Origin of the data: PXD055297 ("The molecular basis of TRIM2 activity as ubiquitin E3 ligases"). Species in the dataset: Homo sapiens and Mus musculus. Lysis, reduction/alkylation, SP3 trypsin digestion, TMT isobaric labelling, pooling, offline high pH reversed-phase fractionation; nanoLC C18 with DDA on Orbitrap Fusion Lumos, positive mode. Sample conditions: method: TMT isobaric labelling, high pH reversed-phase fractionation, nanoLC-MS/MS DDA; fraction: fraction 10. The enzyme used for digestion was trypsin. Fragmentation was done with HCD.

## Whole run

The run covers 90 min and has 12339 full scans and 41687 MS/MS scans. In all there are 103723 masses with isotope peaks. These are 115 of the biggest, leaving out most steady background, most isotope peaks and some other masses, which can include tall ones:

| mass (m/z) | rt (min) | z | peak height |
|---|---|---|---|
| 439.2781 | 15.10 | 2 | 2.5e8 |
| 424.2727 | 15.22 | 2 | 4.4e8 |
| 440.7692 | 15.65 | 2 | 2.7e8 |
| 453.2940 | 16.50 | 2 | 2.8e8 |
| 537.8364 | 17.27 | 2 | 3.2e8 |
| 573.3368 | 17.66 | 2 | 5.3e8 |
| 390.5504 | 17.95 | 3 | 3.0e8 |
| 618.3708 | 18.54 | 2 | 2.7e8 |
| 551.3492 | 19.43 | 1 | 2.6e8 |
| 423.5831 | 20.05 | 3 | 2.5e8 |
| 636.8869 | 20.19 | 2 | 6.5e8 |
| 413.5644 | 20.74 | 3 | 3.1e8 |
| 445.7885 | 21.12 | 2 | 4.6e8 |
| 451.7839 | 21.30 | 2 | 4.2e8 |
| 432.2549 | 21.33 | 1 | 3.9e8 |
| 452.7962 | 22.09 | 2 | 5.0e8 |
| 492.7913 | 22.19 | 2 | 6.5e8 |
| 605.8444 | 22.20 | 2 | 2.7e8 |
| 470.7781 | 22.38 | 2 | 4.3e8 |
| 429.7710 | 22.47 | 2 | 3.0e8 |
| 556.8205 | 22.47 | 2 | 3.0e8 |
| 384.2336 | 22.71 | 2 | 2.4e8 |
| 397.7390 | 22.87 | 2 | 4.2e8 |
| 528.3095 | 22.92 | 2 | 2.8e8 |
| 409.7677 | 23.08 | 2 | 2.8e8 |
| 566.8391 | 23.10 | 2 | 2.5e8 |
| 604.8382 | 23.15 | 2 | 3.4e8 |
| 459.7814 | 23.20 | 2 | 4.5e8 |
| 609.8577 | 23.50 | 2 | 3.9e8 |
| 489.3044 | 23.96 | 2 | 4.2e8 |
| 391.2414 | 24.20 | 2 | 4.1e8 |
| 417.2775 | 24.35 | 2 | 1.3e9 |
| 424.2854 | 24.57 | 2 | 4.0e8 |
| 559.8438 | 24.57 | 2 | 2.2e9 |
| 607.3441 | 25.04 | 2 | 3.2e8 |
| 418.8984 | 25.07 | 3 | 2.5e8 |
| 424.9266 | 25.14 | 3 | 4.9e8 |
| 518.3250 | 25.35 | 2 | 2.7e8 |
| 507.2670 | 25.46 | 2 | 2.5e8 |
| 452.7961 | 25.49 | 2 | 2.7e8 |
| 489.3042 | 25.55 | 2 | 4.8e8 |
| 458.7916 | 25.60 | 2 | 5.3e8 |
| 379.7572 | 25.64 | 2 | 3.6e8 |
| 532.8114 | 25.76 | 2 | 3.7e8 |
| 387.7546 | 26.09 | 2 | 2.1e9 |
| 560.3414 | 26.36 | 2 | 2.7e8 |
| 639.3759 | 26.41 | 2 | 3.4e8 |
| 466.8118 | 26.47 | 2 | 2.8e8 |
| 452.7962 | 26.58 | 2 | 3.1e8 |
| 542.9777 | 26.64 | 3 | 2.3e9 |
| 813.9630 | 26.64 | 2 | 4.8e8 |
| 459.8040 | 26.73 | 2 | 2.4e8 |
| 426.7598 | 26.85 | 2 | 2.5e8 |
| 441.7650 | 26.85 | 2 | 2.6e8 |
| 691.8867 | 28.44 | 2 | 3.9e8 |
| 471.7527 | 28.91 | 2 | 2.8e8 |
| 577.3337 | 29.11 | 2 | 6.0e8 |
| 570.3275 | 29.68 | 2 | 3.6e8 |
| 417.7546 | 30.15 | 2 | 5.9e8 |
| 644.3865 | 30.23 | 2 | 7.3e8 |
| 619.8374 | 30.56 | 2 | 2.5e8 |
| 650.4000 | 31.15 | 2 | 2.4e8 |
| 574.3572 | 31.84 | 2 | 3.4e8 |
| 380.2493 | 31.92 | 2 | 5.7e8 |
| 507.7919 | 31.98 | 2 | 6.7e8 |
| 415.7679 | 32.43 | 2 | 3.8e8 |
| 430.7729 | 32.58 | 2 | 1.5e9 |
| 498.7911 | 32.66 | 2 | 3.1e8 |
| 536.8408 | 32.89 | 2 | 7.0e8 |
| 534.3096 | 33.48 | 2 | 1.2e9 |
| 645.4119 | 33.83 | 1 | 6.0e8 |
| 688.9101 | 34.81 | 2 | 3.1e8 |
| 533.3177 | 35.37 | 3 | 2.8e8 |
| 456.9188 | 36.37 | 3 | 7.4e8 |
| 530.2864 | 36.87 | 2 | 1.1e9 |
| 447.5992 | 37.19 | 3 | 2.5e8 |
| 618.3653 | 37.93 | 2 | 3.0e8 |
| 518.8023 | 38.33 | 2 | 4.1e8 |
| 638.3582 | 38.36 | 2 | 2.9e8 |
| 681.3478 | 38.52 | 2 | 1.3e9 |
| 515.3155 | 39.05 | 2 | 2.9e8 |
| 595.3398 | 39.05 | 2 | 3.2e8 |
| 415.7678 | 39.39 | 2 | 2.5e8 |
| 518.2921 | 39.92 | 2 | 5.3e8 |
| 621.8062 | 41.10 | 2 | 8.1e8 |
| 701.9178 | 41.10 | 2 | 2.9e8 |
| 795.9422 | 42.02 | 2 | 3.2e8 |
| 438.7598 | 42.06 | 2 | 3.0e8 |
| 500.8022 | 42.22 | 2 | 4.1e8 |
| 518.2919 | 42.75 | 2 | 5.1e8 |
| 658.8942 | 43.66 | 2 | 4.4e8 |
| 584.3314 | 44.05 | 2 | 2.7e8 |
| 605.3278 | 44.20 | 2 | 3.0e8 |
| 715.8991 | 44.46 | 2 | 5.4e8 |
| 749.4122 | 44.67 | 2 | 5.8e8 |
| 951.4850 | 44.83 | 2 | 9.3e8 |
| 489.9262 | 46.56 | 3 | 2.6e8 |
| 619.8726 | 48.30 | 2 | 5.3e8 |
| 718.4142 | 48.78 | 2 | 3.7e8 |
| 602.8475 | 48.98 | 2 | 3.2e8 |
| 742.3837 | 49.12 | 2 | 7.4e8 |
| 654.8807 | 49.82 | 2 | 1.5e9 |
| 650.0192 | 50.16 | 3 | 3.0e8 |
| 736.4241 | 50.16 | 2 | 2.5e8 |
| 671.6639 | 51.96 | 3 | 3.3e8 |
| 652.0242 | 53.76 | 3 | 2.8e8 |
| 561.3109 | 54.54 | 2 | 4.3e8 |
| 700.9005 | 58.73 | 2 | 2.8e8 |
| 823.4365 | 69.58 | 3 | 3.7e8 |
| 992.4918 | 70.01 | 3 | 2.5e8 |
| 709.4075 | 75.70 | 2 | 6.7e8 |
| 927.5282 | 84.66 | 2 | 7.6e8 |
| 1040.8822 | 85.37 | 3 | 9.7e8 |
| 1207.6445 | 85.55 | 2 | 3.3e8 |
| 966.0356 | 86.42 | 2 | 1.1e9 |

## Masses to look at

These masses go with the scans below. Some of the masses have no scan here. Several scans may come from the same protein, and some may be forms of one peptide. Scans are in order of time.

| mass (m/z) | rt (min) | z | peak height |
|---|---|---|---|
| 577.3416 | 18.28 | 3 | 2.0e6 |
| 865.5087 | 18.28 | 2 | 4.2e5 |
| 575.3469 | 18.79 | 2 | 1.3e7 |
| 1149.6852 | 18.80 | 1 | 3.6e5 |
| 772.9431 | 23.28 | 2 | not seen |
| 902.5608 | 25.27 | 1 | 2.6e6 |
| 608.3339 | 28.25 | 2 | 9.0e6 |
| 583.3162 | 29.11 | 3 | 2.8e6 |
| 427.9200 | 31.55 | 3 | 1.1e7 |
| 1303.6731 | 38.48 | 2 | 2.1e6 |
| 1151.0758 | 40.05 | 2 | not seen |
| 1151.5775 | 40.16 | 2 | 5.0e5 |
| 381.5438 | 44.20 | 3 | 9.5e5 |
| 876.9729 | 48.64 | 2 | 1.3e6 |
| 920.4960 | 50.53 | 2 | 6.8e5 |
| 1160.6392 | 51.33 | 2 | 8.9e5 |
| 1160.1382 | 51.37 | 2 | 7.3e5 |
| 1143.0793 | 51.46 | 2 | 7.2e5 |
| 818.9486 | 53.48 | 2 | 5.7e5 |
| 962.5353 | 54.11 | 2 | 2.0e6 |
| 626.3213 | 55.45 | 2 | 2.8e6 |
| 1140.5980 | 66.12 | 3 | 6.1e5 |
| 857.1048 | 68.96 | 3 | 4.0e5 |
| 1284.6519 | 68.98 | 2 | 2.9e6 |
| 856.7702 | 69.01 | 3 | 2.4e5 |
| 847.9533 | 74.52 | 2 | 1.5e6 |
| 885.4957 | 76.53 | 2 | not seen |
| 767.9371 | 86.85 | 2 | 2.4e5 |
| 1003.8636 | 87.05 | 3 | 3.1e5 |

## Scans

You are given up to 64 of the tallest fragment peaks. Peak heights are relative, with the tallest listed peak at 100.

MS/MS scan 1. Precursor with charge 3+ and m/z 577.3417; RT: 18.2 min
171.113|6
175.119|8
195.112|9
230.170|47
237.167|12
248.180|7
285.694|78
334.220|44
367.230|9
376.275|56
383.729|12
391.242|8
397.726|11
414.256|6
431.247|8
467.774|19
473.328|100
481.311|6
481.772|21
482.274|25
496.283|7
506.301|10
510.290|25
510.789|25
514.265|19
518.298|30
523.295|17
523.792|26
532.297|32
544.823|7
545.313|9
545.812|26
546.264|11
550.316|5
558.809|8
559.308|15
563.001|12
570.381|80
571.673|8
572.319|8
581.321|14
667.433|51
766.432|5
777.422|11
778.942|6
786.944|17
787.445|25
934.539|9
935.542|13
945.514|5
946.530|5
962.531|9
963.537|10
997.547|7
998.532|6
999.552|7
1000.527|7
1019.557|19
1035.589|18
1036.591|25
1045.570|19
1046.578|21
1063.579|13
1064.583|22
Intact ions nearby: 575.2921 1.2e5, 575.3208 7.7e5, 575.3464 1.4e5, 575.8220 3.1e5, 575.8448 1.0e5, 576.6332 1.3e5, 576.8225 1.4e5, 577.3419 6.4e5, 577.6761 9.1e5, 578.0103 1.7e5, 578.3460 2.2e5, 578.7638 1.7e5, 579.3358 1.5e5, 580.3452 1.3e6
Peaks accounted for:
m/z 195.112: int(PP)
m/z 230.170: tag ion
m/z 237.167: y2++
m/z 285.694: y3++
m/z 334.220: y4++
m/z 367.230: b1+
m/z 376.275: y1+
m/z 397.726: b5++
m/z 473.328: y2+
m/z 481.772: b7++
m/z 482.274: b7++ isotope
m/z 506.301: b2-NH3+
m/z 523.295: b8-H2O++
m/z 532.297: b8++
m/z 570.381: y3+
m/z 667.433: y4+
m/z 777.422: b5-NH3+
m/z 934.539: a7+
m/z 945.514: b7-NH3+
m/z 962.531: b7+
m/z 963.537: b7+ isotope
m/z 1035.589: a8+
m/z 1045.570: b8-H2O+
m/z 1046.578: b8-H2O+ isotope
m/z 1063.579: b8+
ID: [+229.1629]-HRPSSPATPPPK[+229.1629] - 0.99

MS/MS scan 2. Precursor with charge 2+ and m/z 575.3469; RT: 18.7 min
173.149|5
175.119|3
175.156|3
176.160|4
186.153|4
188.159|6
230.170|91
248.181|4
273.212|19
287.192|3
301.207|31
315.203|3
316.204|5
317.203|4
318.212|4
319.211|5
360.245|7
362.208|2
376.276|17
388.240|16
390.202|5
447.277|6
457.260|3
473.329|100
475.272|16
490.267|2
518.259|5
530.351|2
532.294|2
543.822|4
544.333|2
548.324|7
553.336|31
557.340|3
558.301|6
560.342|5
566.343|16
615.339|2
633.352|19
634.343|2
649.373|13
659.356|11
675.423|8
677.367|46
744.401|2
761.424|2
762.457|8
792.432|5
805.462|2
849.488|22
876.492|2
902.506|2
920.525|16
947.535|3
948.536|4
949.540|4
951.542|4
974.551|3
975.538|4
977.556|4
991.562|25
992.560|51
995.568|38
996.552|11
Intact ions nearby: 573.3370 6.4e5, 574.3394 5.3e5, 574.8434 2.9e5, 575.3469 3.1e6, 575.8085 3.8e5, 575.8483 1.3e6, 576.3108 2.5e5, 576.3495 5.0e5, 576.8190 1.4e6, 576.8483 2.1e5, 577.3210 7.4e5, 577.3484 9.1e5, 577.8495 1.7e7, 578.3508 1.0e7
Peaks accounted for:
m/z 230.170: tag ion
m/z 273.212: a1+
m/z 301.207: b1+
m/z 360.245: a2+
m/z 376.276: y1+
m/z 388.240: b2+
m/z 447.277: a3+
m/z 457.260: b3-H2O+
m/z 473.329: y2+
m/z 475.272: b3+
m/z 566.343: precursor-H2O++
m/z 649.373: a5+
m/z 659.356: b5-H2O+
m/z 675.423: y4+
m/z 677.367: b5+
m/z 762.457: y5+
m/z 849.488: y6+
ID: [+229.1629]-ASSTTPK[+229.1629] - 0.85

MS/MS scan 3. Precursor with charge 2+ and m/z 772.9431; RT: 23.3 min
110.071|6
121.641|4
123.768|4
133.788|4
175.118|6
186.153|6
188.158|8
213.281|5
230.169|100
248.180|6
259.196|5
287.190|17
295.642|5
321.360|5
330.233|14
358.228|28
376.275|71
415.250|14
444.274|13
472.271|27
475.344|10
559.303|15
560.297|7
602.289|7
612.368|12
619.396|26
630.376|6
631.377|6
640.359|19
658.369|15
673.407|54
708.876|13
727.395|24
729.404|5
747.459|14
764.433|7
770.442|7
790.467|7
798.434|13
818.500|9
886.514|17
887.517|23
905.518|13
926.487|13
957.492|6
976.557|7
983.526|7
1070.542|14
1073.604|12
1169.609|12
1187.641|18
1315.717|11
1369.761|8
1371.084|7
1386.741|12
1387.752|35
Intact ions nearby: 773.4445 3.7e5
Peaks accounted for:
m/z 230.169: tag ion
m/z 259.196: a1+
m/z 287.190: b1+
m/z 330.233: a2+
m/z 358.228: b2+
m/z 376.275: y1+
m/z 415.250: b3+
m/z 444.274: a4+
m/z 472.271: b4+
m/z 475.344: y2+
m/z 612.368: a6+
m/z 619.396: y4+
m/z 640.359: b6+
m/z 727.395: b7+
m/z 747.459: y5+
m/z 764.433: precursor-NH3++
m/z 798.434: b8+
m/z 818.500: y6+
m/z 887.517: y7-H2O+
m/z 905.518: y7+
m/z 926.487: b9+
m/z 976.557: y8+
m/z 1070.542: b11+
m/z 1073.604: y9+
m/z 1169.609: b12+
m/z 1187.641: y11+
ID: [+229.1629]-GAGGPASAQGSVK[+229.1629] - 0.99

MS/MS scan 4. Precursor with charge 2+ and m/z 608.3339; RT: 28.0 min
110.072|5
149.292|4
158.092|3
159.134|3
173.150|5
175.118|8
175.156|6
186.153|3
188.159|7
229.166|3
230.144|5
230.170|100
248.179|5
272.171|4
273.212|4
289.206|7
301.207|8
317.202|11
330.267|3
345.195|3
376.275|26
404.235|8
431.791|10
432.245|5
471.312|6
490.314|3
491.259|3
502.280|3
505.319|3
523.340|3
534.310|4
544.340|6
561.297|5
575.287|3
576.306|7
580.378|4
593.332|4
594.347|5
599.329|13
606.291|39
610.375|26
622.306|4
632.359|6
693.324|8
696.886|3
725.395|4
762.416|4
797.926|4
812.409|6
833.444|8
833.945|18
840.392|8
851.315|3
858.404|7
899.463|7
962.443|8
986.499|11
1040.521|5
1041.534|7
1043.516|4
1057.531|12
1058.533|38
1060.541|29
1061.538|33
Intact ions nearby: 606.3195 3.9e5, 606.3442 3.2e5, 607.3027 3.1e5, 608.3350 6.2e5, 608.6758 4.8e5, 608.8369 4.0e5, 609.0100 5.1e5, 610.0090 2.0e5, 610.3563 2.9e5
Peaks accounted for:
m/z 230.170: tag ion
m/z 289.206: a1+
m/z 317.202: b1+
m/z 376.275: y1+
m/z 404.235: b2+
m/z 491.259: b3+
m/z 523.340: y2+
m/z 599.329: precursor-H2O++
m/z 606.291: b4+
m/z 610.375: y3+
m/z 693.324: b5+
m/z 725.395: y4+
m/z 840.392: b6+
m/z 899.463: y6+
ID: [+229.1629]-SSSDSFK[+229.1629] - 0.99

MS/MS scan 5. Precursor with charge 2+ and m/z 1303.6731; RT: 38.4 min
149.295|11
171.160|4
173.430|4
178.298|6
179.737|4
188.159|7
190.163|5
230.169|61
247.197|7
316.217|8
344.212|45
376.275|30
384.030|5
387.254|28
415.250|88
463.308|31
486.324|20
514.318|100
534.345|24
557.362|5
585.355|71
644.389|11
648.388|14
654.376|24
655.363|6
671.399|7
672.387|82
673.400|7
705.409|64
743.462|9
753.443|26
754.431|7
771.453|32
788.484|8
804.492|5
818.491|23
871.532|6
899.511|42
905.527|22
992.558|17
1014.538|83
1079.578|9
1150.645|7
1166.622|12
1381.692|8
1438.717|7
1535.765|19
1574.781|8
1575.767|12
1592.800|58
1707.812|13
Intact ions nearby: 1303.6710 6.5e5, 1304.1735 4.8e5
Peaks accounted for:
m/z 230.169: tag ion
m/z 316.217: a1+
m/z 344.212: b1+
m/z 376.275: y1+
m/z 387.254: a2+
m/z 415.250: b2+
m/z 463.308: y2+
m/z 486.324: a3+
m/z 514.318: b3+
m/z 534.345: y3+
m/z 557.362: a4+
m/z 585.355: b4+
m/z 644.389: a5+
m/z 648.388: y4+
m/z 654.376: b5-H2O+
m/z 655.363: b5-NH3+
m/z 672.387: b5+
m/z 705.409: y5+
m/z 743.462: a6+
m/z 753.443: b6-H2O+
m/z 754.431: b6-NH3+
m/z 771.453: b6+
m/z 818.491: y6+
m/z 899.511: b7+
m/z 905.527: y7+
m/z 992.558: y8+
m/z 1014.538: b8+
m/z 1079.578: y9+
m/z 1166.622: y10+
m/z 1381.692: y13+
m/z 1438.717: y14+
m/z 1535.765: y15+
m/z 1574.781: y16-H2O+
m/z 1575.767: y16-NH3+
m/z 1592.800: y16+
m/z 1707.812: y17+
ID: [+229.1629]-NAVASVQN[+0.9840]GPGGGTSSSSIGNASK[+229.1629] - 0.90

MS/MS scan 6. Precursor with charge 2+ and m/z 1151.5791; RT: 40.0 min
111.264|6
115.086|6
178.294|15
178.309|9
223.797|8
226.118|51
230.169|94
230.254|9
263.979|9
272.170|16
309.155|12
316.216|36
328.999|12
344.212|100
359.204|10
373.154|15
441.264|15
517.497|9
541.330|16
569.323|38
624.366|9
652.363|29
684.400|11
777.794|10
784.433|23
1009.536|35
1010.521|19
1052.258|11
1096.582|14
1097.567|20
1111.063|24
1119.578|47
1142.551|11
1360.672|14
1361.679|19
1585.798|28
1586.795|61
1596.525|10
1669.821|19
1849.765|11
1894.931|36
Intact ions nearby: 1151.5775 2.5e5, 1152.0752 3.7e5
Peaks accounted for:
m/z 230.169: tag ion
m/z 272.170: y2+
m/z 316.216: a1+
m/z 344.212: b1+
m/z 359.204: y3+
m/z 373.154: int(PQM[+15.9949])
m/z 441.264: b2+
m/z 541.330: a3+
m/z 569.323: b3+
m/z 652.363: b4-CH4SO+
m/z 784.433: y8+
m/z 1009.536: y10+
m/z 1096.582: y11+
m/z 1142.551: precursor-NH3++
m/z 1360.672: y13+
m/z 1361.679: y13+ isotope
m/z 1585.798: y15+
m/z 1586.795: y15+ isotope
ID: [+229.1629]-NPQM[+15.9949]PQYTSPQPGSALSPR as its M+1 isotope - 0.99

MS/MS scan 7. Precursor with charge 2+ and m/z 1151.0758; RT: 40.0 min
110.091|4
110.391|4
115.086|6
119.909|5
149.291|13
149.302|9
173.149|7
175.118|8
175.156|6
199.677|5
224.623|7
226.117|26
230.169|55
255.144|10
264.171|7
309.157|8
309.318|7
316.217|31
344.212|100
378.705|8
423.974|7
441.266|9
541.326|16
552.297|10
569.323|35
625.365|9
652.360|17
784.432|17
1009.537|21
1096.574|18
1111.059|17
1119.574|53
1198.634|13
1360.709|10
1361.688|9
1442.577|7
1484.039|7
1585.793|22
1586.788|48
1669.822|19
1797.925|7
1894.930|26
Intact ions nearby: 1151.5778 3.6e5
Peaks accounted for:
m/z 175.118: y1+
m/z 226.117: int(PQ)
m/z 230.169: tag ion
m/z 255.144: y2-NH3+
m/z 316.217: a1+
m/z 344.212: b1+
m/z 441.266: b2+
m/z 541.326: a3+
m/z 552.297: b3-NH3+
m/z 569.323: b3+
m/z 652.360: b4-CH4SO+
m/z 784.432: y8+
m/z 1009.537: y10+
m/z 1096.574: y11+
m/z 1585.793: y15+
ID: [+229.1629]-NPQM[+15.9949]PQYTSPQPGSALSPR - 0.99

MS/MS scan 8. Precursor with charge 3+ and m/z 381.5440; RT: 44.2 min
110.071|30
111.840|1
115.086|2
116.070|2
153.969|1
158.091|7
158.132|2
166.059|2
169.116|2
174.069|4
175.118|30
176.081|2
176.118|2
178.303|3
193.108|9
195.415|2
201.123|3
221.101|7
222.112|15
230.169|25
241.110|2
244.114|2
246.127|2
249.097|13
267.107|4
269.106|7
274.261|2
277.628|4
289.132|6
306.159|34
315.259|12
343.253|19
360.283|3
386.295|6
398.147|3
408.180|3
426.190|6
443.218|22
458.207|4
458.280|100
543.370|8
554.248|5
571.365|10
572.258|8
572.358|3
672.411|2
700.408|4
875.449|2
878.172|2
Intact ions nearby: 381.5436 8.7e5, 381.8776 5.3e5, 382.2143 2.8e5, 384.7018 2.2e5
Peaks accounted for:
m/z 110.071: immonium H
m/z 158.091: y1-NH3+
m/z 175.118: y1+
m/z 222.112: y3++
m/z 230.169: tag ion
m/z 241.110: int(HM-CO)
m/z 249.097: int(EH-H2O)
m/z 267.107: int(EH)
m/z 269.106: int(HM)
m/z 277.628: y4-H2O++
m/z 289.132: y2-NH3+
m/z 306.159: y2+
m/z 315.259: a1+
m/z 343.253: b1+
m/z 398.147: int(EHM)
m/z 426.190: y3-NH3+
m/z 443.218: y3+
m/z 458.280: b2+
m/z 543.370: a3+
m/z 554.248: y4-H2O+
m/z 571.365: b3+
m/z 572.258: y4+
m/z 672.411: a4+
m/z 700.408: b4+
ID: [+229.1629]-IDLEHMR - 0.99

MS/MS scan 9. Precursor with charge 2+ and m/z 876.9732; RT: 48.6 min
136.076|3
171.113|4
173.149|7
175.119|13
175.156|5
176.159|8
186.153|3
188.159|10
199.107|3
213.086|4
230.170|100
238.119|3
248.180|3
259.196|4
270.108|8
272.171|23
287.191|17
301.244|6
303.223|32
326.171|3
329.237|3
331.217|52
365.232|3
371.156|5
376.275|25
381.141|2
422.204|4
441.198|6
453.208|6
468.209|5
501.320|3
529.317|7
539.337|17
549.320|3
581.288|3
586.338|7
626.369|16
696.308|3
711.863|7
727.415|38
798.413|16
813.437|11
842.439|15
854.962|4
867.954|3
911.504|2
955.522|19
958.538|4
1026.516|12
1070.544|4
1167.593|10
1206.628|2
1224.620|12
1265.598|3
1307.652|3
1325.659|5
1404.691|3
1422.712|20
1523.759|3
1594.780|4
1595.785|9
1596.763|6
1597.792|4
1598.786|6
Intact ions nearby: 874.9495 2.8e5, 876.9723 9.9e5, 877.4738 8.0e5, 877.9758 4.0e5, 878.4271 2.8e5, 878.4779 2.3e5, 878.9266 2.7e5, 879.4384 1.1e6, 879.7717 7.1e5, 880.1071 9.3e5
Peaks accounted for:
m/z 136.076: immonium Y
m/z 171.113: int(PT-CO)
m/z 199.107: int(PT)
m/z 213.086: int(PD)
m/z 230.170: tag ion
m/z 270.108: int(GPD)
m/z 303.223: a1+
m/z 326.171: int(PDL)
m/z 331.217: b1+
m/z 371.156: int(TGPD)
m/z 376.275: y1+
m/z 441.198: int(PDLD)
m/z 468.209: int(PTGPD)
m/z 501.320: a3+
m/z 529.317: b3+
m/z 539.337: y2+
m/z 581.288: int(PTGPDL)
m/z 586.338: b4+
m/z 626.369: y3+
m/z 711.863: y11++
m/z 727.415: y4+
m/z 798.413: b6+
m/z 842.439: y5+
m/z 867.954: precursor-H2O++
m/z 911.504: b7+
m/z 955.522: y6+
m/z 1026.516: b8+
m/z 1070.544: y7+
m/z 1167.593: y8+
m/z 1206.628: y9-H2O+
m/z 1224.620: y9+
m/z 1307.652: y10-H2O+
m/z 1325.659: y10+
m/z 1404.691: y11-H2O+
m/z 1422.712: y11+
ID: [+229.1629]-TPTGPDLDTSYK[+229.1629] - 0.99

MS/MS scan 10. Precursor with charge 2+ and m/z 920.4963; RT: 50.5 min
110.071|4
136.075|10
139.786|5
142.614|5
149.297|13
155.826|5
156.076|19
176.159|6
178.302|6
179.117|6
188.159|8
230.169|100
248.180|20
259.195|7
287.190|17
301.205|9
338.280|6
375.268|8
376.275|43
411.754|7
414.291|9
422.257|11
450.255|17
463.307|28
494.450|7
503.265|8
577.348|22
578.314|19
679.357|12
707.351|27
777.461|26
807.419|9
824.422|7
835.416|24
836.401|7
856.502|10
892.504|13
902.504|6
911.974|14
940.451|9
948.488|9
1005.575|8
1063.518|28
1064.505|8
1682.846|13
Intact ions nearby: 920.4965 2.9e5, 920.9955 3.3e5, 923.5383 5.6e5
Peaks accounted for:
m/z 136.075: immonium Y
m/z 230.169: tag ion
m/z 259.195: a1+
m/z 287.190: b1+
m/z 376.275: y1+
m/z 422.257: a2+
m/z 450.255: b2+
m/z 463.307: y2+
m/z 577.348: y3+
m/z 578.314: b3+
m/z 679.357: a4+
m/z 707.351: b4+
m/z 777.461: y5+
m/z 807.419: a5+
m/z 835.416: b5+
m/z 892.504: y6+
m/z 911.974: precursor-NH3++
m/z 948.488: b6+
m/z 1005.575: y7+
m/z 1063.518: b7+
ID: [+229.1629]-GYQEQIDSLNSK[+229.1629] - 0.99

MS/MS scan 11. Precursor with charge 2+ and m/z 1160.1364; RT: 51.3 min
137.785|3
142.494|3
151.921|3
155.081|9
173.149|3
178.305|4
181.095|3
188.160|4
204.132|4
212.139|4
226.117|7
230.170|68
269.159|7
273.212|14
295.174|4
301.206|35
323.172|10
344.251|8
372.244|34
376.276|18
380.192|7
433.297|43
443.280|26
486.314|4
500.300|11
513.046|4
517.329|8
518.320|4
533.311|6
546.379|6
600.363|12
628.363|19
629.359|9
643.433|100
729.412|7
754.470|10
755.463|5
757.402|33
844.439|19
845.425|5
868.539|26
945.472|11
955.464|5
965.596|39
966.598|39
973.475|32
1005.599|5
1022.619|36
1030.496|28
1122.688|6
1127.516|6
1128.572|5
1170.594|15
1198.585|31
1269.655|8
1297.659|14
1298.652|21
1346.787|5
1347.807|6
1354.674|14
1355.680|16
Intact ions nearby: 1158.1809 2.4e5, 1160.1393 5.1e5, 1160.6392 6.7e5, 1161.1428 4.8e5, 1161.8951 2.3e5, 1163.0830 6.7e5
Peaks accounted for:
m/z 155.081: int(GP)
m/z 226.117: int(PQ)
m/z 230.170: tag ion
m/z 273.212: a1+
m/z 301.206: b1+
m/z 323.172: int(PPQ)
m/z 344.251: a2+
m/z 372.244: b2+
m/z 376.276: y1+
m/z 380.192: int(GPPQ)
m/z 433.297: y2+
m/z 443.280: b3+
m/z 500.300: b4+
m/z 533.311: int(PPQPL)
m/z 546.379: y3+
m/z 600.363: a5+
m/z 628.363: b5+
m/z 643.433: y4+
m/z 729.412: y13-H2O++
m/z 754.470: y5-NH3+
m/z 757.402: b6+
m/z 844.439: b7+
m/z 868.539: y6+
m/z 955.464: b8-H2O+
m/z 965.596: y7+
m/z 966.598: y7+ isotope
m/z 973.475: b8+
m/z 1005.599: y8-NH3+
m/z 1022.619: y8+
m/z 1030.496: b9+
m/z 1170.594: a11+
m/z 1198.585: b11+
m/z 1269.655: a12+
m/z 1297.659: b12+
m/z 1298.652: b12+ isotope
m/z 1346.787: y12+
m/z 1354.674: b13+
m/z 1355.680: b13+ isotope
ID: [+229.1629]-AAAGQESEGPAVGPPQPLGK[+229.1629] - 0.99

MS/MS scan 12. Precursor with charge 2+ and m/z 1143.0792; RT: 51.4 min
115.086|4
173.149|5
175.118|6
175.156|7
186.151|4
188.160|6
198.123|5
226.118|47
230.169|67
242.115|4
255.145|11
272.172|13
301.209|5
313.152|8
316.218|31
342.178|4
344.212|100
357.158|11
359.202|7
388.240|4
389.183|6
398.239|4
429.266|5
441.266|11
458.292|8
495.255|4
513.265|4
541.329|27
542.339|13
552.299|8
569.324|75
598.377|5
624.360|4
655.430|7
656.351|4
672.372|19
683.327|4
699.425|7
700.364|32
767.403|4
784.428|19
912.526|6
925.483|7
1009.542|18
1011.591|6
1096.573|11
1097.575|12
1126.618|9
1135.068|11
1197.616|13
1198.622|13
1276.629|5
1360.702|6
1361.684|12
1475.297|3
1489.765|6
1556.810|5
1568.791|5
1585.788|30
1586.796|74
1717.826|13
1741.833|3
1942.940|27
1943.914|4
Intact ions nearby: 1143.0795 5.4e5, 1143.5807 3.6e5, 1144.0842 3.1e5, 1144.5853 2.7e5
Relative to scan 7, the neutral mass is about 15.99 Da lighter. The peaks in common include scan 7's b1+, b2+, b3+, y1+, y8+, y10+, y11+ and y15+.
Peaks accounted for:
m/z 175.118: y1+
m/z 198.123: int(PQ-CO)
m/z 226.118: int(PQ)
m/z 230.169: tag ion
m/z 242.115: int(PGS)
m/z 255.145: y2-NH3+
m/z 272.172: y2+
m/z 313.152: int(SPQ)
m/z 316.218: a1+
m/z 342.178: y3-NH3+
m/z 344.212: b1+
m/z 357.158: int(PQM)
m/z 359.202: y3+
m/z 389.183: int(PQY)
m/z 441.266: b2+
m/z 513.265: int(PGSALS)
m/z 541.329: a3+
m/z 552.299: b3-NH3+
m/z 569.324: b3+
m/z 672.372: a4+
m/z 683.327: b4-NH3+
m/z 700.364: b4+
m/z 767.403: y8-NH3+
m/z 784.428: y8+
m/z 925.483: b6+
m/z 1009.542: y10+
m/z 1096.573: y11+
m/z 1097.575: y11+ isotope
m/z 1197.616: y12+
m/z 1198.622: y12+ isotope
m/z 1276.629: b9+
m/z 1360.702: y13+
m/z 1568.791: y15-NH3+
m/z 1585.788: y15+
ID: [+229.1629]-NPQMPQYTSPQPGSALSPR - 0.99

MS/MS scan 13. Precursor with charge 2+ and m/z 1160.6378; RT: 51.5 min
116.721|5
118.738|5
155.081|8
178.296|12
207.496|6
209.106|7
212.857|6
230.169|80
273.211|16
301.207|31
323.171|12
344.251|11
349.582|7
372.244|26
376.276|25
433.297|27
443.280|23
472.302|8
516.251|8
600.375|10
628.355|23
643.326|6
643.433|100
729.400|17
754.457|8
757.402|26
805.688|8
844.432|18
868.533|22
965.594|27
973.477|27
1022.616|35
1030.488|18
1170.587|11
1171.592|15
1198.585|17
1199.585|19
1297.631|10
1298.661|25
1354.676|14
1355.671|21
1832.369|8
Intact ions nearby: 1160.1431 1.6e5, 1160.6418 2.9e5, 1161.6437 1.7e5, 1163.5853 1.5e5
Peaks accounted for:
m/z 155.081: int(GP)
m/z 230.169: tag ion
m/z 273.211: a1+
m/z 301.207: b1+
m/z 323.171: int(PPQ)
m/z 344.251: a2+
m/z 372.244: b2+
m/z 376.276: y1+
m/z 433.297: y2+
m/z 443.280: b3+
m/z 628.355: b5+
m/z 643.433: y4+
m/z 754.457: y5-NH3+
m/z 757.402: b6+
m/z 844.432: b7+
m/z 868.533: y6+
m/z 965.594: y7+
m/z 973.477: b8+
m/z 1022.616: y8+
m/z 1030.488: b9+
m/z 1170.587: a11+
m/z 1171.592: a11+ isotope
m/z 1198.585: b11+
m/z 1199.585: b11+ isotope
m/z 1354.676: b13+
m/z 1355.671: b13+ isotope
ID: [+229.1629]-AAAGQESEGPAVGPPQPLGK[+229.1629] as its M+1 isotope - 0.99

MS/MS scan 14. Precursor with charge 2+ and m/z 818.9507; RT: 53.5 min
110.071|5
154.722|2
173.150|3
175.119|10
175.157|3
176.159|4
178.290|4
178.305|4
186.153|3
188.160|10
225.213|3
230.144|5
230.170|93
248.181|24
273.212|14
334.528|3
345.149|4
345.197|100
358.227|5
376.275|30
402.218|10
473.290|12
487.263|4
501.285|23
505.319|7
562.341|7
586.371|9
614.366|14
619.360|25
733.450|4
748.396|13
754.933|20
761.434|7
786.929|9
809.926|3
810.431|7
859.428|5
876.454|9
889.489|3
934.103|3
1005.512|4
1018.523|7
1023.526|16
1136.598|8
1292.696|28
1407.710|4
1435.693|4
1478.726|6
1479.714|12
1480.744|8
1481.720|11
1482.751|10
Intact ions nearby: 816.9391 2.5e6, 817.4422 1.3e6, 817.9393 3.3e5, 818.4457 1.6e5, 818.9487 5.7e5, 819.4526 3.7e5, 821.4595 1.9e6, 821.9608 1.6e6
Peaks accounted for:
m/z 230.170: tag ion
m/z 345.197: b1+
m/z 376.275: y1+
m/z 402.218: b2+
m/z 473.290: a3+
m/z 501.285: b3+
m/z 505.319: y2+
m/z 562.341: y3+
m/z 586.371: a4+
m/z 614.366: b4+
m/z 619.360: y4+
m/z 748.396: y5+
m/z 761.434: b5+
m/z 809.926: precursor-H2O++
m/z 810.431: precursor-NH3++
m/z 859.428: y6-NH3+
m/z 876.454: y6+
m/z 889.489: b6+
m/z 1005.512: y7-H2O+
m/z 1018.523: b7+
m/z 1023.526: y7+
m/z 1136.598: y8+
m/z 1292.696: y10+
ID: [+229.1629]-N[+0.9840]GVIFQEGGEK[+229.1629] - 0.99

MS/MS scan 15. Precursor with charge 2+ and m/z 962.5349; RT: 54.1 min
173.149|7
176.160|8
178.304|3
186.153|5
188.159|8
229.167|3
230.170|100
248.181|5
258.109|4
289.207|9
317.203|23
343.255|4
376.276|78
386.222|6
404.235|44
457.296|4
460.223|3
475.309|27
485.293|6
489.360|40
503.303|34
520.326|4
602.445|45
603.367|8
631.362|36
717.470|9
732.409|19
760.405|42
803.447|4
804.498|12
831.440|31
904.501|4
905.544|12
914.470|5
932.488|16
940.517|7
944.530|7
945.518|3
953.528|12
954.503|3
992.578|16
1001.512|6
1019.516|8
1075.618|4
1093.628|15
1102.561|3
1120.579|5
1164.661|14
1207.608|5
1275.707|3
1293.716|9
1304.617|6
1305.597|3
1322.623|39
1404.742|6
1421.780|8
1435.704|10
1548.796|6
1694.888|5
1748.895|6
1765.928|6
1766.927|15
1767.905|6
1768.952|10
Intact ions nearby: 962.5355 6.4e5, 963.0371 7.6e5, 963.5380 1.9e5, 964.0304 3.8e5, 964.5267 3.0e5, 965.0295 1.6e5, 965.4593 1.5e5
Peaks accounted for:
m/z 230.170: tag ion
m/z 258.109: int(QE)
m/z 289.207: a1+
m/z 317.203: b1+
m/z 376.276: y1+
m/z 386.222: b2-H2O+
m/z 404.235: b2+
m/z 475.309: a3+
m/z 485.293: b3-H2O+
m/z 489.360: y2+
m/z 503.303: b3+
m/z 602.445: y3+
m/z 603.367: a4+
m/z 631.362: b4+
m/z 717.470: y4+
m/z 732.409: a5+
m/z 760.405: b5+
m/z 803.447: a6+
m/z 804.498: y5+
m/z 831.440: b6+
m/z 905.544: y6+
m/z 914.470: b7-H2O+
m/z 932.488: b7+
m/z 953.528: precursor-H2O++
m/z 992.578: y7+
m/z 1001.512: b8-H2O+
m/z 1019.516: b8+
m/z 1075.618: y8-H2O+
m/z 1093.628: y8+
m/z 1102.561: b9-H2O+
m/z 1120.579: b9+
m/z 1164.661: y9+
m/z 1207.608: b10+
m/z 1275.707: y10-H2O+
m/z 1293.716: y10+
m/z 1304.617: b11-H2O+
m/z 1305.597: b11-NH3+
m/z 1322.623: b11+
m/z 1404.742: y11-NH3+
m/z 1421.780: y11+
m/z 1435.704: b12+
m/z 1548.796: b13+
ID: [+229.1629]-SSVQEATSTSDILK[+229.1629] - 0.99

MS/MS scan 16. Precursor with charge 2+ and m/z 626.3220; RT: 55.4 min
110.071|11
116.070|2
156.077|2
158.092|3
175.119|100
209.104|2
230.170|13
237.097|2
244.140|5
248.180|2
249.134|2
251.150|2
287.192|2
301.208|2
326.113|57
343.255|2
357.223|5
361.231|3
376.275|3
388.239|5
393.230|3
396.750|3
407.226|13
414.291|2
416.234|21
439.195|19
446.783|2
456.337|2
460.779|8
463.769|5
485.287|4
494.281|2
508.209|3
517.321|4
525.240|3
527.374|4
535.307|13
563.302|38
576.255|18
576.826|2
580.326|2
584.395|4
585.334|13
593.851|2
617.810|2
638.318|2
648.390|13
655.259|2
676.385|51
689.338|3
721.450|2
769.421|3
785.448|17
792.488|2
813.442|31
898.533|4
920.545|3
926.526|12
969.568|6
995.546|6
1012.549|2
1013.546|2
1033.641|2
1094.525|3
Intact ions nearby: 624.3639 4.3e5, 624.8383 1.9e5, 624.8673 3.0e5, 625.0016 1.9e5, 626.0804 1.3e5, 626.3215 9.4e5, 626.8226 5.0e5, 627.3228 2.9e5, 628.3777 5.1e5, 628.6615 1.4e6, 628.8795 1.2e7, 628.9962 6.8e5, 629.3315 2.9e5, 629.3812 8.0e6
Peaks accounted for:
m/z 110.071: immonium H
m/z 158.092: y1-NH3+
m/z 175.119: y1+
m/z 230.170: tag ion
m/z 251.150: int(LH)
m/z 287.192: b1+
m/z 326.113: y2+
m/z 388.239: a2+
m/z 407.226: b5++
m/z 416.234: b2+
m/z 439.195: y3+
m/z 463.769: b6++
m/z 535.307: a3+
m/z 563.302: b3+
m/z 576.255: y4+
m/z 617.810: precursor-NH3++
m/z 648.390: a4+
m/z 676.385: b4+
m/z 689.338: y5+
m/z 785.448: a5+
m/z 813.442: b5+
m/z 898.533: a6+
m/z 926.526: b6+
ID: [+229.1629]-GEFLHLC[+47.9847]R - 0.90

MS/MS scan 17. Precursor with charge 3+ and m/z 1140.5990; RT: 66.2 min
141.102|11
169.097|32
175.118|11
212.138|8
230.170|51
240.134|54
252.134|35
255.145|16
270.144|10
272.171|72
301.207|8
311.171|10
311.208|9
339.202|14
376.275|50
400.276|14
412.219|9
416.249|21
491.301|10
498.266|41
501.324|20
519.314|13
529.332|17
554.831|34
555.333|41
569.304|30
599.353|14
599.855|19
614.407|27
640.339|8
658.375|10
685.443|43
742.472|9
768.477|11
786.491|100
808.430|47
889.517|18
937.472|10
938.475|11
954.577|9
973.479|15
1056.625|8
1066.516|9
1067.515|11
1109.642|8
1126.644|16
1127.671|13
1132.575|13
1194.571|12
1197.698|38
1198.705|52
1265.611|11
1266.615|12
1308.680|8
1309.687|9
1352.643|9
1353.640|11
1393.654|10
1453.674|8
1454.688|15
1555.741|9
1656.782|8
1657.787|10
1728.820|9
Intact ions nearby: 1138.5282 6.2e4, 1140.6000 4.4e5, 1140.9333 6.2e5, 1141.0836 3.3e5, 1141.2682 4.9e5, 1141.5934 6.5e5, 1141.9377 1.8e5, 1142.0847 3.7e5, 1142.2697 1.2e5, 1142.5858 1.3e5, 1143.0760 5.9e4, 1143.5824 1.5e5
Peaks accounted for:
m/z 141.102: int(PA-CO)
m/z 169.097: int(PA)
m/z 175.118: y1+
m/z 230.170: tag ion
m/z 240.134: int(AAP)
m/z 252.134: int(ATP-H2O)
m/z 255.145: y2-NH3+
m/z 270.144: int(ATP)
m/z 272.171: y2+
m/z 301.207: b1+
m/z 311.171: int(AAPA)
m/z 339.202: int(PAAV)
m/z 400.276: b2+
m/z 412.219: int(PATAA)
m/z 498.266: y4+
m/z 501.324: b3+
m/z 569.304: y5+
m/z 614.407: b4+
m/z 640.339: y6+
m/z 685.443: b5+
m/z 768.477: b6-H2O+
m/z 786.491: b6+
m/z 808.430: y8+
m/z 937.472: y9+
m/z 938.475: y9+ isotope
m/z 954.577: b8+
m/z 1066.516: y10+
m/z 1067.515: y10+ isotope
m/z 1194.571: y11+
m/z 1197.698: b11+
m/z 1198.705: b11+ isotope
m/z 1265.611: y12+
m/z 1266.615: y12+ isotope
m/z 1352.643: y13+
m/z 1353.640: y13+ isotope
ID: [+229.1629]-AVTIATPATAAPAAVSAATTTSAQEEPAAAPEPR - 0.99

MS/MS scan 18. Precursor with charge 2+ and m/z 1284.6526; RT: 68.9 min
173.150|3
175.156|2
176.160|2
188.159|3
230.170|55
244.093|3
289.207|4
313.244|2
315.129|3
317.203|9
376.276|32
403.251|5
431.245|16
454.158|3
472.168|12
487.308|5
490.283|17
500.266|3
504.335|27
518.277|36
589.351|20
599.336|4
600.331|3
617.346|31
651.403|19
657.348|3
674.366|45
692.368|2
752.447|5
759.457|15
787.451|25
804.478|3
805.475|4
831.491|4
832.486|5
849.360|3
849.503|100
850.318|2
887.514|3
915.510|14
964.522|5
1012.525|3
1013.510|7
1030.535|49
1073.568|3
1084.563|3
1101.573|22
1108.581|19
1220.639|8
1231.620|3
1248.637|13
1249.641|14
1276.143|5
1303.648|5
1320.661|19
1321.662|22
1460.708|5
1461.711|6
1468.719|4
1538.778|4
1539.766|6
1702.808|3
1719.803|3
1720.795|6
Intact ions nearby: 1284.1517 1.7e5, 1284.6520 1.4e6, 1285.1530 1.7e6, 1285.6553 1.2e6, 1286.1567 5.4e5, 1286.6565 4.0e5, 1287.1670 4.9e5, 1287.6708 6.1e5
Peaks accounted for:
m/z 230.170: tag ion
m/z 244.093: int(QD)
m/z 289.207: a1+
m/z 315.129: int(QDA)
m/z 317.203: b1+
m/z 376.276: y1+
m/z 403.251: a2+
m/z 431.245: b2+
m/z 472.168: int(PDGSD)
m/z 487.308: y2-NH3+
m/z 490.283: a3+
m/z 500.266: b3-H2O+
m/z 504.335: y2+
m/z 518.277: b3+
m/z 589.351: a4+
m/z 599.336: b4-H2O+
m/z 617.346: b4+
m/z 651.403: y3+
m/z 674.366: b5+
m/z 752.447: y4+
m/z 759.457: a6+
m/z 787.451: b6+
m/z 831.491: y5-H2O+
m/z 849.503: y5+
m/z 887.514: a7+
m/z 915.510: b7+
m/z 964.522: y6+
m/z 1012.525: b8-H2O+
m/z 1013.510: b8-NH3+
m/z 1030.535: b8+
m/z 1101.573: b9+
m/z 1108.581: y8+
m/z 1220.639: a10+
m/z 1231.620: b10-NH3+
m/z 1248.637: b10+
m/z 1249.641: b10+ isotope
m/z 1276.143: precursor-NH3++
m/z 1303.648: y10-NH3+
m/z 1320.661: y10+
m/z 1321.662: y10+ isotope
m/z 1538.778: y12+
m/z 1719.803: b15+
ID: [+229.1629]-SNSVGIQDAFPDGSDPTFQK[+229.1629] - 0.99

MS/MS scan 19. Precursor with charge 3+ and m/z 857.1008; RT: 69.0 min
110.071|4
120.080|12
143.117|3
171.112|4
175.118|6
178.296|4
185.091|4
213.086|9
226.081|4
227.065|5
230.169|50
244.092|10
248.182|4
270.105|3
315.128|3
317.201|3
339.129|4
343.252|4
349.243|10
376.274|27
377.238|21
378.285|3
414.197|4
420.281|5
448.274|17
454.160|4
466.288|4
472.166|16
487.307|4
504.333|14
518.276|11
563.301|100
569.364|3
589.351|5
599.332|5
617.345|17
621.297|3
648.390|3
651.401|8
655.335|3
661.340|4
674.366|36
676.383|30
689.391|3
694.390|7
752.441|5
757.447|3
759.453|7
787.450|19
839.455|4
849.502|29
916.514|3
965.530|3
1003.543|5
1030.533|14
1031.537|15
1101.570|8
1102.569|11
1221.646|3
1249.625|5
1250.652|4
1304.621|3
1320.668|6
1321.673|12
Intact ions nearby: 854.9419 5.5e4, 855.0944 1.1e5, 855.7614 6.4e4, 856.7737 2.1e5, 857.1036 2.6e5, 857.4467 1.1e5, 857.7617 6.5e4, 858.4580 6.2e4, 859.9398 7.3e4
Peaks accounted for:
m/z 120.080: immonium F
m/z 230.169: tag ion
m/z 315.128: int(QDA)
m/z 317.201: b1+
m/z 376.274: y1+
m/z 414.197: int(GIQD)
m/z 472.166: int(PDGSD)
m/z 487.307: y2-NH3+
m/z 504.333: y2+
m/z 518.276: b3+
m/z 589.351: a4+
m/z 599.332: b4-H2O+
m/z 617.345: b4+
m/z 651.401: y3+
m/z 674.366: b5+
m/z 752.441: y4+
m/z 759.453: a6+
m/z 787.450: b6+
m/z 849.502: y5+
m/z 1030.533: b8+
m/z 1031.537: b8+ isotope
m/z 1101.570: b9+
m/z 1102.569: b9+ isotope
m/z 1320.668: y10+
m/z 1321.673: y10+ isotope
ID: [+229.1629]-SNSVGIQDAFPDGSDPTFQK[+229.1629] as its M+1 isotope - 0.80

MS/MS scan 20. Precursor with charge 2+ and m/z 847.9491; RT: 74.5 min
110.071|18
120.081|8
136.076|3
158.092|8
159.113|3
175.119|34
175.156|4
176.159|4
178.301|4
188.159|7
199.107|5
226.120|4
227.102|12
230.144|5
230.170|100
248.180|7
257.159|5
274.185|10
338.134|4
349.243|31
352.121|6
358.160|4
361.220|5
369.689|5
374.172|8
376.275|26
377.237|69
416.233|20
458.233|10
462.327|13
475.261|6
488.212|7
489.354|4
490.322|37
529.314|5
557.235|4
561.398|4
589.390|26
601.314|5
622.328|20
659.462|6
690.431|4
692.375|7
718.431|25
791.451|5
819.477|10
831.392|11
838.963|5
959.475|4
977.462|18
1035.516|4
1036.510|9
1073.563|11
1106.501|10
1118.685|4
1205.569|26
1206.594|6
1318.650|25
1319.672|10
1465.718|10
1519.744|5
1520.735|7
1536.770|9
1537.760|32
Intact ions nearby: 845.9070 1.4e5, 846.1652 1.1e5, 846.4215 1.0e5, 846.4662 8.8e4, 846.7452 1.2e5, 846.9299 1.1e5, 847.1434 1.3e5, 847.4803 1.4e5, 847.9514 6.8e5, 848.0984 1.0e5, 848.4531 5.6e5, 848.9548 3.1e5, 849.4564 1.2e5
Peaks accounted for:
m/z 120.081: immonium F
m/z 158.092: y1-NH3+
m/z 175.119: y1+
m/z 199.107: int(EP-CO)
m/z 227.102: int(EP)
m/z 230.170: tag ion
m/z 257.159: y2-NH3+
m/z 274.185: y2+
m/z 349.243: a1+
m/z 358.160: int(VEE)
m/z 361.220: y3+
m/z 374.172: int(PEF)
m/z 377.237: b1+
m/z 458.233: y4-NH3+
m/z 462.327: a2+
m/z 475.261: y4+
m/z 488.212: int(PEFN)
m/z 490.322: b2+
m/z 561.398: a3+
m/z 589.390: b3+
m/z 622.328: y5+
m/z 690.431: a4+
m/z 718.431: b4+
m/z 831.392: y7-NH3+
m/z 977.462: y8+
m/z 1073.563: b7+
m/z 1106.501: y9+
m/z 1205.569: y10+
m/z 1318.650: y11+
ID: [+229.1629]-FIVEEPEFNSVR - 0.99

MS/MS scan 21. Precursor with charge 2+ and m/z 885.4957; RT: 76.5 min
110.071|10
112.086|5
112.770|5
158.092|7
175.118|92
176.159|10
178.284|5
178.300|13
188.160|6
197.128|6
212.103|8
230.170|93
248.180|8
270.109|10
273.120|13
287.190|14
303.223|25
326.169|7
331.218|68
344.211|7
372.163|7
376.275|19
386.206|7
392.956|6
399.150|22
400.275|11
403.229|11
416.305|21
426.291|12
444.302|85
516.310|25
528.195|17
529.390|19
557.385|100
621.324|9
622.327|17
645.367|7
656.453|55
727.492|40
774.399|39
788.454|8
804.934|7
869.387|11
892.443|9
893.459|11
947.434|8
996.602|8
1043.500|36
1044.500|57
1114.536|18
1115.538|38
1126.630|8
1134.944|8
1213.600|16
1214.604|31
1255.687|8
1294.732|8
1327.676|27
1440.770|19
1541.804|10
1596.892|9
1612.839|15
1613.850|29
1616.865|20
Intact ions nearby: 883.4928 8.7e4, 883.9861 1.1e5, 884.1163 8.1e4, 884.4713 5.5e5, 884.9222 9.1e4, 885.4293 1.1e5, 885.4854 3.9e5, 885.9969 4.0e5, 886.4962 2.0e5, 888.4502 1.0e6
Peaks accounted for:
m/z 112.086: immonium R-NH3
m/z 158.092: y1-NH3+
m/z 175.118: y1+
m/z 230.170: tag ion
m/z 270.109: int(PGD)
m/z 273.120: y2-NH3+
m/z 303.223: a1+
m/z 331.218: b1+
m/z 386.206: y3-NH3+
m/z 399.150: int(PGDE)
m/z 403.229: y3+
m/z 416.305: a2+
m/z 426.291: b2-H2O+
m/z 444.302: b2+
m/z 516.310: y4+
m/z 528.195: int(PGDEE)
m/z 529.390: a3+
m/z 557.385: b3+
m/z 656.453: b4+
m/z 727.492: b5+
m/z 774.399: y6+
m/z 1043.500: y9+
m/z 1114.536: y10+
m/z 1213.600: y11+
ID: [+229.1629]-TLLVAPGDEELLDR - 0.99

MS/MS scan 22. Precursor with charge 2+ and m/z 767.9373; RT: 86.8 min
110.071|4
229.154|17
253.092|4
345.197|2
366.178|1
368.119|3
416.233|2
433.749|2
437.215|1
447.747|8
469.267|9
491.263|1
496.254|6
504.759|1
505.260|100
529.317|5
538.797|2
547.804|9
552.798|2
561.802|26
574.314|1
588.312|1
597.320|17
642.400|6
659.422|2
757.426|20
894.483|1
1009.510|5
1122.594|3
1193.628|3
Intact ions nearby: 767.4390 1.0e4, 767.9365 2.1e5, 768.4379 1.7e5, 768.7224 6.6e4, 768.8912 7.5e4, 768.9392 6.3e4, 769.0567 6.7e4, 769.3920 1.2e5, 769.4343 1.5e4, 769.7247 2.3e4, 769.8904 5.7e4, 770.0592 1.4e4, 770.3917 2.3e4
Peaks accounted for:
m/z 110.071: immonium H
m/z 229.154: y2+
m/z 253.092: int(DH)
m/z 345.197: b1+
m/z 366.178: int(LDH)
m/z 368.119: int(DHD)
m/z 416.233: b2+
m/z 437.215: int(HDLA)
m/z 447.747: b6++
m/z 496.254: b7-H2O++
m/z 505.260: b7++
m/z 529.317: b3+
m/z 552.798: b8-H2O++
m/z 561.802: b8++
m/z 588.312: b9-H2O++
m/z 597.320: b9++
m/z 642.400: b4+
m/z 757.426: b5+
m/z 894.483: b6+
m/z 1009.510: b7+
m/z 1122.594: b8+
m/z 1193.628: b9+
ID: [+229.1629]-DALLDHDLALPL - 0.99

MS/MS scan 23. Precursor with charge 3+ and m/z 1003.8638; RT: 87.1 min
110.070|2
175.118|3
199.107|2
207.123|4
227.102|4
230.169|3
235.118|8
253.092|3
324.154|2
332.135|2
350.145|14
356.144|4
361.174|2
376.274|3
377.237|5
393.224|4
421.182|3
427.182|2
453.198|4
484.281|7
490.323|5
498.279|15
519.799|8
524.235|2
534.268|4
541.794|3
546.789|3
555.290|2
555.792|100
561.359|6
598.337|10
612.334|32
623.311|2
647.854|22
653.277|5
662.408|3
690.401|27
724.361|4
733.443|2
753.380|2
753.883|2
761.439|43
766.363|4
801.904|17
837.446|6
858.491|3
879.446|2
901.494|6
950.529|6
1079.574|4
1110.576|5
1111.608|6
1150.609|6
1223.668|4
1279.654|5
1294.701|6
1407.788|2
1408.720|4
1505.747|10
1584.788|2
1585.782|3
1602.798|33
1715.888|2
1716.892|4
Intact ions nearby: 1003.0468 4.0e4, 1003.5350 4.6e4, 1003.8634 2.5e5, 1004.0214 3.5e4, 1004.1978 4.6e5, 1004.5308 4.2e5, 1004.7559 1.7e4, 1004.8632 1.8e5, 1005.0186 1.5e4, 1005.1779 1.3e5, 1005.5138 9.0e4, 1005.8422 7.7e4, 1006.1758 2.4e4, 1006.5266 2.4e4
Peaks accounted for:
m/z 110.070: immonium H
m/z 175.118: y1+
m/z 199.107: int(PE-CO)
m/z 207.123: int(PH-CO)
m/z 227.102: int(PE)
m/z 230.169: tag ion
m/z 235.118: int(PH)
m/z 253.092: int(HD)
m/z 324.154: int(PPE)
m/z 350.145: int(PHD)
m/z 356.144: int(PEE)
m/z 377.237: b1+
m/z 393.224: y3+
m/z 421.182: int(APHD)
m/z 427.182: int(PEEA)
m/z 453.198: int(PPEE)
m/z 490.323: b2+
m/z 498.279: b7++
m/z 524.235: int(PPEEA)
m/z 534.268: int(PHDLA)
m/z 546.789: b8-H2O++
m/z 555.792: b8++
m/z 561.359: b3+
m/z 612.334: b9++
m/z 623.311: y5+
m/z 647.854: b10++
m/z 653.277: int(PPEEAE)
m/z 662.408: a4+
m/z 690.401: b4+
m/z 724.361: y6+
m/z 733.443: a5+
m/z 753.380: y13++
m/z 753.883: y13++ isotope
m/z 761.439: b5+
m/z 801.904: y14++
m/z 837.446: y7+
m/z 858.491: b6+
m/z 950.529: y8+
m/z 1079.574: y9+
m/z 1110.576: b8+
m/z 1150.609: y10+
m/z 1223.668: b9+
m/z 1279.654: y11+
m/z 1294.701: b10+
m/z 1407.788: b11+
m/z 1505.747: y13+
m/z 1584.788: y14-H2O+
m/z 1585.782: y14-NH3+
m/z 1602.798: y14+
m/z 1715.888: y15+
m/z 1716.892: y15+ isotope
ID: [+229.1629]-FIAEAPHDLALPPEEAEILTTEAFR - 0.99

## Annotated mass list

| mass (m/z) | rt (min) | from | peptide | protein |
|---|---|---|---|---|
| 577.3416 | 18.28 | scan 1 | [+229.1629]-HRPSSPATPPPK[+229.1629] | Srrm1 |
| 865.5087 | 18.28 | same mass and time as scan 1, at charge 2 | [+229.1629]-HRPSSPATPPPK[+229.1629] | Srrm1 |
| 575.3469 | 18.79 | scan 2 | [+229.1629]-ASSTTPK[+229.1629] | Thoc2 |
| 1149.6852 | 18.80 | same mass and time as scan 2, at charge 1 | [+229.1629]-ASSTTPK[+229.1629] | Thoc2 |
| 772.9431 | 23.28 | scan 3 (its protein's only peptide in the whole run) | [+229.1629]-GAGGPASAQGSVK[+229.1629] | Med13 (rests on one peptide) |
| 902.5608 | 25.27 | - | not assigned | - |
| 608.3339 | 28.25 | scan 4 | [+229.1629]-SSSDSFK[+229.1629] | Thoc2 |
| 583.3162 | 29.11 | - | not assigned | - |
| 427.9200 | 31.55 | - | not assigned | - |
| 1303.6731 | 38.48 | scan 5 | [+229.1629]-NAVASVQN[+0.9840]GPGGGTSSSSIGNASK[+229.1629] | Thoc2 |
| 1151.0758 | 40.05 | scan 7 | [+229.1629]-NPQM[+15.9949]PQYTSPQPGSALSPR | Arid1a |
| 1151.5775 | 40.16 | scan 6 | [+229.1629]-NPQM[+15.9949]PQYTSPQPGSALSPR as its M+1 isotope | Arid1a |
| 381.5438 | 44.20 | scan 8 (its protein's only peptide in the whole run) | [+229.1629]-IDLEHMR | Rab28 (rests on one peptide) |
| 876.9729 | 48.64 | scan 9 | [+229.1629]-TPTGPDLDTSYK[+229.1629] | Syne1 |
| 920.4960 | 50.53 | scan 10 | [+229.1629]-GYQEQIDSLNSK[+229.1629] | Syne1 |
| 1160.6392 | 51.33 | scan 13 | [+229.1629]-AAAGQESEGPAVGPPQPLGK[+229.1629] as its M+1 isotope | Arid1a |
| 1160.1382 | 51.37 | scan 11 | [+229.1629]-AAAGQESEGPAVGPPQPLGK[+229.1629] | Arid1a |
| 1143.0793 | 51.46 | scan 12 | [+229.1629]-NPQMPQYTSPQPGSALSPR | Arid1a |
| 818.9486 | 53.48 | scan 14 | [+229.1629]-N[+0.9840]GVIFQEGGEK[+229.1629] | Thoc2 |
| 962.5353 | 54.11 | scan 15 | [+229.1629]-SSVQEATSTSDILK[+229.1629] | Srrm1 |
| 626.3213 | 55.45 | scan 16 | [+229.1629]-GEFLHLC[+47.9847]R | Thoc2 |
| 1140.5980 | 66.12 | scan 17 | [+229.1629]-AVTIATPATAAPAAVSAATTTSAQEEPAAAPEPR | Srrm1 |
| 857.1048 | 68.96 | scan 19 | [+229.1629]-SNSVGIQDAFPDGSDPTFQK[+229.1629] as its M+1 isotope (uncertain) | Arid1a, if the peptide is right |
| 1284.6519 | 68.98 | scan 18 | [+229.1629]-SNSVGIQDAFPDGSDPTFQK[+229.1629] | Arid1a |
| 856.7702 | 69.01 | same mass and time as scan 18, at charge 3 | [+229.1629]-SNSVGIQDAFPDGSDPTFQK[+229.1629] | Arid1a |
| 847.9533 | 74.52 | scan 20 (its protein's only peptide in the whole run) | [+229.1629]-FIVEEPEFNSVR | Adgrv1 (rests on one peptide) |
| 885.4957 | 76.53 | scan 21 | [+229.1629]-TLLVAPGDEELLDR | Rpap1 |
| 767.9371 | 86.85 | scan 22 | [+229.1629]-DALLDHDLALPL | Thoc2 |
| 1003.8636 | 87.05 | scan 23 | [+229.1629]-FIAEAPHDLALPPEEAEILTTEAFR | Rpap1 |

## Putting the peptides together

- Scans 1, 15 and 17: 3 peptides of Serine/arginine repetitive matrix protein 1 (Srrm1, Q52KI8). These scans cover residues 233-246, 397-408 and 877-910 of its 946 residues.
- Scans 2, 4, 5, 14, 16 and 22: 6 peptides of THO complex subunit 2 (Thoc2, B1AZI6). These scans cover residues 22-29, 731-742, 751-761, 1195-1218, 1244-1250 and 1541-1547 of its 1594 residues.
- Scans 6, 7, 11, 12, 13 and 18: 3 peptides of AT-rich interactive domain-containing protein 1A (Arid1a, A2BH40). These scans cover residues 50-69, 757-775 and 1183-1202 of its 2283 residues. Scan 19 may belong here too.
- Scans 9 and 10: 2 peptides of Nesprin-1 (Syne1, Q6ZWR6). These scans cover residues 5799-5810 and 8363-8374 of its 8799 residues.
- Scans 21 and 23: 2 peptides of RNA polymerase II-associated protein 1 (Rpap1, Q80TE0). These scans cover residues 484-497 and 668-692 of its 1409 residues.